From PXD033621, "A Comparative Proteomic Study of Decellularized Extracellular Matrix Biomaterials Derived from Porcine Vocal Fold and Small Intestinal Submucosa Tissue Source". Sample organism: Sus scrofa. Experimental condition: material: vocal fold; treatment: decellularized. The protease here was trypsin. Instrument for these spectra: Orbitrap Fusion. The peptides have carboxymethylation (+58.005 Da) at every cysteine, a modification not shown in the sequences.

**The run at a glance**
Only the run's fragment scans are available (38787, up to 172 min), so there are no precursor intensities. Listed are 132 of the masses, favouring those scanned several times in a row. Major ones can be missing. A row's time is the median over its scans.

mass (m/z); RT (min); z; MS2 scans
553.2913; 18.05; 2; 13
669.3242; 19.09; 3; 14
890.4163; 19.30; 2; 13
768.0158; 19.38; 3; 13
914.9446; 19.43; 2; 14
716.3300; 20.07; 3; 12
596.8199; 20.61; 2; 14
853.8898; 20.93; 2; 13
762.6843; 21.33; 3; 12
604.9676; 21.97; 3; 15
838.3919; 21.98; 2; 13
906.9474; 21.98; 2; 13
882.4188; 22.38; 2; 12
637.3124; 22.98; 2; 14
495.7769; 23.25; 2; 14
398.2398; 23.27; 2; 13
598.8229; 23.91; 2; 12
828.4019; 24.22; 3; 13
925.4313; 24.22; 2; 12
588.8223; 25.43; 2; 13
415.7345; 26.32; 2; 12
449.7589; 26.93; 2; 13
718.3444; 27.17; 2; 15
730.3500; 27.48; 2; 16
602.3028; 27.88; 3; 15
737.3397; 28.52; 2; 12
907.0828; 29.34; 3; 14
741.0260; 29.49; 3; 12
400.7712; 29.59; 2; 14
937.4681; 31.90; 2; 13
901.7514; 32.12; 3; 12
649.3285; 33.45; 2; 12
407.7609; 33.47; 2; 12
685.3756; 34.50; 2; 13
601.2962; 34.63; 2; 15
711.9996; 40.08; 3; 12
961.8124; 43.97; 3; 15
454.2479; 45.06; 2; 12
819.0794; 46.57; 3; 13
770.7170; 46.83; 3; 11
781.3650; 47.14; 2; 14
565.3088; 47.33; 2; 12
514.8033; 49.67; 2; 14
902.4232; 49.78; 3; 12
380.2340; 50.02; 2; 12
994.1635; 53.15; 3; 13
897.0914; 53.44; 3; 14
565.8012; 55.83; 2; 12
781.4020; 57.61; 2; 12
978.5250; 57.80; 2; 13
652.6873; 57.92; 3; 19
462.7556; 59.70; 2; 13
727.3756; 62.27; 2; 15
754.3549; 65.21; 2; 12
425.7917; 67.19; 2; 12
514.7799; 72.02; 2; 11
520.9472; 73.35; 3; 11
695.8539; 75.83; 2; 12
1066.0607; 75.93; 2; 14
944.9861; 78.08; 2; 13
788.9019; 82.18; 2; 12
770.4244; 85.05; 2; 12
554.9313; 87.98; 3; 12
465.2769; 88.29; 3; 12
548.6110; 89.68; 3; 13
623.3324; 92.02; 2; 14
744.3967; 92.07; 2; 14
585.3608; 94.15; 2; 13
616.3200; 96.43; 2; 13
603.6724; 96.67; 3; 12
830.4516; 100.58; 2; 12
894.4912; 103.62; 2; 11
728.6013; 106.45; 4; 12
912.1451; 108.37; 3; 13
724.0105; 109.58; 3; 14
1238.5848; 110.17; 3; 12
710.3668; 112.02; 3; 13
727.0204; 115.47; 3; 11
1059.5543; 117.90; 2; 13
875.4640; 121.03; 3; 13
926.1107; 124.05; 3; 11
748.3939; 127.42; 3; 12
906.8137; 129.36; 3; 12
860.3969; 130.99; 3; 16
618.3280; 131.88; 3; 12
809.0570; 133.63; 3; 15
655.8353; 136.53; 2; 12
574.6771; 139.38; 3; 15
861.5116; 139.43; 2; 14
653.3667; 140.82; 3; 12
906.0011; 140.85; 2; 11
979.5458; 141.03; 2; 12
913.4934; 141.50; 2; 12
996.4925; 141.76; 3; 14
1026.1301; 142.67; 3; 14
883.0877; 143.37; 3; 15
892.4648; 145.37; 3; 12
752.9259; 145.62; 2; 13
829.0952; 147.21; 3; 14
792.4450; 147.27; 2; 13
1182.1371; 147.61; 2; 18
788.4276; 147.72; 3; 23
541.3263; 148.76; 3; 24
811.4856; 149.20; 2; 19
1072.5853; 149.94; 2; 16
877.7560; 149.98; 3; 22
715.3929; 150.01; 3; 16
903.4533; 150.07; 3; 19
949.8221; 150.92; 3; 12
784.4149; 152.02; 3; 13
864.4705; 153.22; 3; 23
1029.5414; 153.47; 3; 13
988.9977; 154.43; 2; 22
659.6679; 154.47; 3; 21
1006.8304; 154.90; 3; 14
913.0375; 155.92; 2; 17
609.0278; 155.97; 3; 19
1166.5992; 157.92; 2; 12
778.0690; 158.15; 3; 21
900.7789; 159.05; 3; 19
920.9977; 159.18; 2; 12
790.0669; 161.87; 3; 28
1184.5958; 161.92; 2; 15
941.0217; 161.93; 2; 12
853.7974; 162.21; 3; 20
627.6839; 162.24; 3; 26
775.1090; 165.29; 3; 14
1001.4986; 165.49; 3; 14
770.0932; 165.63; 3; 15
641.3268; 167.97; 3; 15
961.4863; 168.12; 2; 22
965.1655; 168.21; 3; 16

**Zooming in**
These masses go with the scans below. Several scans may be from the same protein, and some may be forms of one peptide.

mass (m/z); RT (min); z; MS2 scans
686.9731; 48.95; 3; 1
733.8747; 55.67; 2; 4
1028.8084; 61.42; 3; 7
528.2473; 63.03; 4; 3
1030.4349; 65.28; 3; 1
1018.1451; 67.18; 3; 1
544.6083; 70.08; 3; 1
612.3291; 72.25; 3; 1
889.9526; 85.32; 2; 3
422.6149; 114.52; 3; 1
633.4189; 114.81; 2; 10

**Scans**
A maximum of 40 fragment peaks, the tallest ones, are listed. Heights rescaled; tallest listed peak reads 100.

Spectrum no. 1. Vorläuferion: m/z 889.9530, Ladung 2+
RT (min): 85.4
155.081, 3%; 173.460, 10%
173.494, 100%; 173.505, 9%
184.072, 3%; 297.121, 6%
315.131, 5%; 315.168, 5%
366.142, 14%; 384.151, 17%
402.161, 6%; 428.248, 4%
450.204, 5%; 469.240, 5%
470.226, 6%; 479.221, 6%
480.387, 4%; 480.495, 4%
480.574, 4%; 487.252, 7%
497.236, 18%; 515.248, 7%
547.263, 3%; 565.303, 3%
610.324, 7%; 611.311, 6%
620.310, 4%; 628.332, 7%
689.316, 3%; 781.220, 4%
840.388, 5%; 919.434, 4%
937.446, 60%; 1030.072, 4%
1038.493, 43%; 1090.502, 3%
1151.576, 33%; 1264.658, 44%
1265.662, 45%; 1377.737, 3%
Interpretation: EANSIIITPGYGLCAAK
Probability correct: 0.99
Other candidates: n/a
Explained peaks: 450.204 = y4, 620.310 = y6, 840.388 = y8, 937.446 = y9, 1038.493 = y10, 1151.576 = y11, 1264.658 = y12, 1377.737 = y13, 315.131 = b3, 402.161 = b4, 515.248 = b5, 628.332 = b6, 297.121 = b3-H2O, 384.151 = b4-H2O, 497.236 = b5-H2O, 610.324 = b6-H2O, 611.311 = b6-NH3, 487.252 = a5, 155.081 = PG internal, 315.168 = NSI internal, 428.248 = NSII internal, 1265.662 = y12 iso1

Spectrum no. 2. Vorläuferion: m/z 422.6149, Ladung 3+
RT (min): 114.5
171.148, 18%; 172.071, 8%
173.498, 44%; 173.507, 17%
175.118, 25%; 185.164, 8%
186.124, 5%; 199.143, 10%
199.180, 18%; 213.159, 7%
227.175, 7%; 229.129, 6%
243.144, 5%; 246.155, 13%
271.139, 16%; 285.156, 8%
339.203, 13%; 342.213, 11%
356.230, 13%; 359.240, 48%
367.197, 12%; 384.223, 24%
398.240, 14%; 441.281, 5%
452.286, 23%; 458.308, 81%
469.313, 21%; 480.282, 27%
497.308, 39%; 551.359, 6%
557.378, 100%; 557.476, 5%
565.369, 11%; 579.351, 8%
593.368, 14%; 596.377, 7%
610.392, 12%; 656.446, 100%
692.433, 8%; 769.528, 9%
Interpretation: LLGNVIVVVLAR
Probability correct: 0.90
Other candidates: LLGNVLVVVLAR (confidence 0.05)
Explained peaks for the leading candidate: 175.118 = y1, 246.155 = y2, 359.240 = y3, 458.308 = y4, 557.378 = y5, 656.446 = y6, 769.528 = y7, 227.175 = b2, 398.240 = b4, 497.308 = b5, 610.392 = b6, 229.129 = y2-NH3, 342.213 = y3-NH3, 441.281 = y4-NH3, 480.282 = b5-NH3, 593.368 = b6-NH3, 692.433 = b7-NH3, 199.180 = a2, 469.313 = a5, 171.148 = VV-CO internal, 172.071 = GN internal, 185.164 = VI-CO internal, 199.143 = VV internal, 213.159 = VI internal, 271.139 = GNV internal, 285.156 = LGN internal, 384.223 = LGNV internal

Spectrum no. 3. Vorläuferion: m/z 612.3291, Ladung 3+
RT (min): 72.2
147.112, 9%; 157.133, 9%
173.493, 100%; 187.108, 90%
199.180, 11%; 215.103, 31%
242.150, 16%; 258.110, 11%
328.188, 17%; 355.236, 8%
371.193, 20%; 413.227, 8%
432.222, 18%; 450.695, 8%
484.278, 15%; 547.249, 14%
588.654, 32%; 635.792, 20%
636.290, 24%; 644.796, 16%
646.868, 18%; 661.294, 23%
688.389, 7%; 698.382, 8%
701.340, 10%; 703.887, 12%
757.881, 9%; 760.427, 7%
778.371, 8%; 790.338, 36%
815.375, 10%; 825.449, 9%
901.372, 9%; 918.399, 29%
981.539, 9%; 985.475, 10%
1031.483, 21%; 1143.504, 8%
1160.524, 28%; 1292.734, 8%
Interpretation: APM[+15.9949]LNPTLGVHEADLLK
Probability correct: 0.90
Other candidates: n/a
Explained peaks: 147.112 = y1, 688.389 = y6, 825.449 = y7, 413.227 = y7^2, 981.539 = y9, 1292.734 = y12, 646.868 = y12^2, 703.887 = y13^2, 760.427 = y14^2, 588.654 = y16^3

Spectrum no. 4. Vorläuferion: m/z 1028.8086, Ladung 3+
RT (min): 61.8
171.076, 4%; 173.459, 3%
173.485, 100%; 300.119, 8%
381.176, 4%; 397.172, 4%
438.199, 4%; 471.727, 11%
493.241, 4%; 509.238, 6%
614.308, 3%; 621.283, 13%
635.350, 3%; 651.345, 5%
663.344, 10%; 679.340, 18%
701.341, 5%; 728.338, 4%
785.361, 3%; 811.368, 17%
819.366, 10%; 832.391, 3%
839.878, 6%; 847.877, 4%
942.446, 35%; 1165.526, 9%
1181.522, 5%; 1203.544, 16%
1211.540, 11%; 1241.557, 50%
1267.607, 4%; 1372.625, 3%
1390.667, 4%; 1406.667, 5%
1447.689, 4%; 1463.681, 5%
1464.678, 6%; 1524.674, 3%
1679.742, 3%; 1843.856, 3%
Interpretation: GLP[+15.9949]GPP[+15.9949]GAP[+15.9949]GPQGFQGPPGEP[+15.9949]GEP[+15.9949]GASGPMGPR
Probability correct: 0.35
Other candidates: n/a
Explained peaks: 614.308 = y6, 701.341 = y7, 942.446 = y10, 471.727 = y10^2, 1241.557 = y13, 621.283 = y13^2, 1524.674 = y16, 811.368 = y17^2, 839.878 = y18^2, 1203.544 = y25^2, 1372.625 = y29^2, 679.340 = b8, 1406.667 = b15, 1463.681 = b16, 1843.856 = b20, 651.345 = a8, 171.076 = P[+15.9949]G internal, 300.119 = GEP[+15.9949] internal, 381.176 = P[+15.9949]GPP[+15.9949] internal, 397.172 = PGEP[+15.9949] internal, 438.199 = P[+15.9949]GPP[+15.9949]G internal, 509.238 = P[+15.9949]GPP[+15.9949]GA internal, 1464.678 = b16 iso1

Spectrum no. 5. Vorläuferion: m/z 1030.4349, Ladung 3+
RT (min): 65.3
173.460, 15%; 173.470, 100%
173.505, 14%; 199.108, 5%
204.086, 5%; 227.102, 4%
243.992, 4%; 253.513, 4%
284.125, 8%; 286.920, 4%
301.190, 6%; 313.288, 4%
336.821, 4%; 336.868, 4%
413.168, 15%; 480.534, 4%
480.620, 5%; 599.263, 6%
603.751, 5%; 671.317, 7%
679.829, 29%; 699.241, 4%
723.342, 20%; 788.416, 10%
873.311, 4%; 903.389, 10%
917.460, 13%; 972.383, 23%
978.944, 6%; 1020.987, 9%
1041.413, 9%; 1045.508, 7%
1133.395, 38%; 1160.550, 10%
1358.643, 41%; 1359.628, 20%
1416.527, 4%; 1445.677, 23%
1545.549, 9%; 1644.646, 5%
Interpretation: VPAGECCPVCPEGEVSPTDQETTGVEGPK
Probability correct: 0.90
Other candidates: n/a
Explained peaks: 301.190 = y3, 788.416 = y8, 917.460 = y9, 1045.508 = y10, 1160.550 = y11, 1358.643 = y13, 679.829 = y13^2, 1445.677 = y14, 723.342 = y14^2, 978.944 = y19^2, 873.311 = b8, 972.383 = b9, 1133.395 = b10, 1416.527 = b13, 1545.549 = b14, 1644.646 = b15, 671.317 = y13-NH3^2, 199.108 = PT internal, 227.102 = PE internal, 284.125 = PEG internal, 413.168 = PEGE internal

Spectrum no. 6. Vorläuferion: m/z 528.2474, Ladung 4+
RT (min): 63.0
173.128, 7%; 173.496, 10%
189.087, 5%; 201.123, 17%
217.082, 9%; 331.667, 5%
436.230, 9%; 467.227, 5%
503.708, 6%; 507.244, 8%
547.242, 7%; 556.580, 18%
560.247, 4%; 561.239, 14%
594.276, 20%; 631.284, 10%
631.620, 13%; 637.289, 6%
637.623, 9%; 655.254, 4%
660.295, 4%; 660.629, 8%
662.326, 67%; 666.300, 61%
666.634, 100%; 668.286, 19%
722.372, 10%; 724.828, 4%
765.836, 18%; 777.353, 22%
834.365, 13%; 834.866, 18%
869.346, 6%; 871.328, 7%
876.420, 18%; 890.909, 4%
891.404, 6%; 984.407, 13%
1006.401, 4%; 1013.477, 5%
Interpretation: LSELHCDQLHVDPENFR
Probability correct: 0.99
Other candidates: n/a
Explained peaks: 436.230 = y3, 662.326 = y5, 331.667 = y5^2, 777.353 = y6, 876.420 = y7, 1013.477 = y8, 507.244 = y8^2, 765.836 = y12^2, 834.365 = y13^2, 556.580 = y13^3, 890.909 = y14^2, 594.276 = y14^3, 637.289 = y15^3, 666.300 = y16^3, 201.123 = b2, 984.407 = b8, 724.828 = b12^2, 173.128 = a2, 189.087 = SE-CO internal, 217.082 = SE internal, 467.227 = SELH internal, 637.623 = y15^3 iso1, 666.634 = y16^3 iso1, 834.866 = y13^2 iso1, 891.404 = y14^2 iso1

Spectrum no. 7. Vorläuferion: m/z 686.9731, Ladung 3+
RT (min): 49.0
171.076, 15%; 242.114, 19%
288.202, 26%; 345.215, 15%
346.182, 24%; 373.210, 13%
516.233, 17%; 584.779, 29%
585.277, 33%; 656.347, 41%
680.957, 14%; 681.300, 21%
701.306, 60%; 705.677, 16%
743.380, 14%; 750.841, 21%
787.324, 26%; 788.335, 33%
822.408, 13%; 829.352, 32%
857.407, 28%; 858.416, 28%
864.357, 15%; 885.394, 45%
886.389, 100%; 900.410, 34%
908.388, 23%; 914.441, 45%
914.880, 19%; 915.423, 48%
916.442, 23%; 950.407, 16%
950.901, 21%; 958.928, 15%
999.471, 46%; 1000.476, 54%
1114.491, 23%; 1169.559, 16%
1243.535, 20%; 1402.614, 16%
Interpretation: AATGEEVSAEDLGGADLHCR
Probability correct: 0.90
Other candidates: n/a
Explained peaks: 701.306 = y5, 829.352 = y7, 886.389 = y8, 999.471 = y9, 1114.491 = y10, 1243.535 = y11, 750.841 = y14^2, 908.388 = y17^2, 958.928 = y18^2, 950.407 = y18-NH3^2, 680.957 = prec-H2O^3, 681.300 = prec-NH3^3, 950.901 = y18-NH3^2 iso1, 1000.476 = y9 iso1

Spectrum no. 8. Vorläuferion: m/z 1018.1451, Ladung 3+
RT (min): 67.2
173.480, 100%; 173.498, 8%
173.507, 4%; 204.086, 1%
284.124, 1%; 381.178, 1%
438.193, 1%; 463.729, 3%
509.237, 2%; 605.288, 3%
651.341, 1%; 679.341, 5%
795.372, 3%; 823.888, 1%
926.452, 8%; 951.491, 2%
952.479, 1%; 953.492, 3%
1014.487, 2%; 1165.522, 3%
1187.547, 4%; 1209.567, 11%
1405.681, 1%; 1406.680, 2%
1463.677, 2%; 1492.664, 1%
Interpretation: GLP[+15.9949]GPP[+15.9949]GAP[+15.9949]GPQGFQGPPGEPGEPGASGPMGPR
Probability correct: 0.35
Other candidates: n/a
Explained peaks: 926.452 = y10, 463.729 = y10^2, 1209.567 = y13, 605.288 = y13^2, 795.372 = y17^2, 823.888 = y18^2, 1187.547 = y25^2, 679.341 = b8, 1406.680 = b15, 284.124 = PGE internal, 381.178 = P[+15.9949]GPP[+15.9949] internal, 509.237 = P[+15.9949]GPP[+15.9949]GA internal

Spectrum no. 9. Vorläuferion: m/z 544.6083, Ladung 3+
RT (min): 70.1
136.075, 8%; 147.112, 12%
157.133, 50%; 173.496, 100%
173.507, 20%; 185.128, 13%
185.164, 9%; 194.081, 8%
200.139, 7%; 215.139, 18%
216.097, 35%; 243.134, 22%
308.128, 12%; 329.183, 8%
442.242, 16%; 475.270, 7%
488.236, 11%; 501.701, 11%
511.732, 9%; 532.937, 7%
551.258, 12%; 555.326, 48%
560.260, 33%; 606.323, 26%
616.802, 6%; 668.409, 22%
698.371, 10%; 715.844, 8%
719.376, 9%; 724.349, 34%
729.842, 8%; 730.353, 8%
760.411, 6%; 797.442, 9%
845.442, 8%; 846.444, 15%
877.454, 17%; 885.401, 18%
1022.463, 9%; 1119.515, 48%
Interpretation: ALTNLPHTDFTLCK
Probability correct: 0.99
Other candidates: n/a
Explained peaks: 147.112 = y1, 308.128 = y2, 885.401 = y7, 1022.463 = y8, 511.732 = y8^2, 1119.515 = y9, 560.260 = y9^2, 616.802 = y10^2, 724.349 = y12^2, 185.128 = b2, 551.258 = y9-H2O^2, 157.133 = a2, 329.183 = LTN internal

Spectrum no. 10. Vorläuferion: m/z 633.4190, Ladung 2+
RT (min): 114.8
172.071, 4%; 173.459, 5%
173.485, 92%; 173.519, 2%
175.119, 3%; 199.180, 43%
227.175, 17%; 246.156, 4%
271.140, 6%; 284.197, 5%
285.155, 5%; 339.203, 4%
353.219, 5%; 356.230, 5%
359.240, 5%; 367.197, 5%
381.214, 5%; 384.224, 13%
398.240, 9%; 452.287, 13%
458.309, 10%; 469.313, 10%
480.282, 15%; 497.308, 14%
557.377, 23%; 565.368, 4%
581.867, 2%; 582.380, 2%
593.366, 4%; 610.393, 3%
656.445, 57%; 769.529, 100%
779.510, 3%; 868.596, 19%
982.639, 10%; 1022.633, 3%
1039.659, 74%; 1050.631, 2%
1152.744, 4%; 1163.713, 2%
The same neutral mass as scan 2, in a different charge state and at about the same time. Recurring here: that scan's b6, y1, y2, y3, y4, y5, y6 and y7.
Interpretation: LLGNVIVVVLAR
Probability correct: 0.90
Other candidates: LLGNVLVVVLAR (confidence 0.05)
Explained peaks for the leading candidate: 175.119 = y1, 246.156 = y2, 359.240 = y3, 458.309 = y4, 557.377 = y5, 656.445 = y6, 769.529 = y7, 868.596 = y8, 982.639 = y9, 1039.659 = y10, 1152.744 = y11, 227.175 = b2, 284.197 = b3, 398.240 = b4, 497.308 = b5, 610.393 = b6, 1022.633 = y10-NH3, 381.214 = b4-NH3, 480.282 = b5-NH3, 593.366 = b6-NH3, 199.180 = a2, 469.313 = a5, 172.071 = GN internal, 271.140 = GNV internal, 285.155 = LGN internal, 384.224 = LGNV internal

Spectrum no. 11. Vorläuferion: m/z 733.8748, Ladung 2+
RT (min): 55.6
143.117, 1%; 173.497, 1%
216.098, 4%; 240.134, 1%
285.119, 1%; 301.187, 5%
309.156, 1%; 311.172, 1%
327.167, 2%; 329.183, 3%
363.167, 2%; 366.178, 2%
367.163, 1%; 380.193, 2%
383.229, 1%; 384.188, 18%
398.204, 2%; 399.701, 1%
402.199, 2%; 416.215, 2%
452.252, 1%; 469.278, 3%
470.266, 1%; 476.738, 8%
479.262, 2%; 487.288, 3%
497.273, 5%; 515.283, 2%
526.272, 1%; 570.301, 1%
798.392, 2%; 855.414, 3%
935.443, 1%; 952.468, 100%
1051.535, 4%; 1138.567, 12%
Interpretation: SAGISVPGPMGPSGPR
Probability correct: 0.99
Other candidates: n/a
Explained peaks: 570.301 = y6, 798.392 = y8, 399.701 = y8^2, 855.414 = y9, 952.468 = y10, 476.738 = y10^2, 526.272 = y11^2, 216.098 = b3, 329.183 = b4, 416.215 = b5, 515.283 = b6, 1051.535 = b12, 1138.567 = b13, 935.443 = y10-NH3, 311.172 = b4-H2O, 398.204 = b5-H2O, 497.273 = b6-H2O, 301.187 = a4, 487.288 = a6

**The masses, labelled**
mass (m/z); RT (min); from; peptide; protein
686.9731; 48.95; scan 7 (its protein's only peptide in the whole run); AATGEEVSAEDLGGADLHCR; MCCC2 (rests on one peptide)
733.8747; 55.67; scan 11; SAGISVPGPMGPSGPR; COL1A1
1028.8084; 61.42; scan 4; GLP[+15.9949]GPP[+15.9949]GAP[+15.9949]GPQGFQGPPGEP[+15.9949]GEP[+15.9949]GASGPMGPR (only a guess); COL1A1, if the peptide is right
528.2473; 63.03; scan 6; LSELHCDQLHVDPENFR; HBB (or a close relative)
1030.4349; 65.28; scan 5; VPAGECCPVCPEGEVSPTDQETTGVEGPK; COL1A1
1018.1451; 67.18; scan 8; GLP[+15.9949]GPP[+15.9949]GAP[+15.9949]GPQGFQGPPGEPGEPGASGPMGPR (only a guess); COL1A1, if the peptide is right
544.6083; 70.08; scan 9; ALTNLPHTDFTLCK; EIF3K
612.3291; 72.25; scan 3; APM[+15.9949]LNPTLGVHEADLLK; NNT
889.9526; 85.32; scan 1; EANSIIITPGYGLCAAK; NNT
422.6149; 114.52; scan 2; LLGNVIVVVLAR; HBB (or a close relative)
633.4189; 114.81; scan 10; LLGNVIVVVLAR; HBB (or a close relative)

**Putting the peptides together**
- Scans 1 and 3: 2 peptides of NAD(P) transhydrogenase, mitochondrial (NNT, A0A8D0XT88). These scans cover residues 157-173 and 950-966 of its 1113 residues.
- Scans 2, 6 and 10: 2 peptides of Hemoglobin subunit beta (HBB, P02067). These scans cover residues 89-117 of its 147 residues.
- Scans 5 and 11: 2 peptides of Collagen type I alpha 1 chain (COL1A1, A0A8D1NJM6). These scans cover residues 89-117 and 174-189 of its 1486 residues. Scans 4 and 8 may belong here too.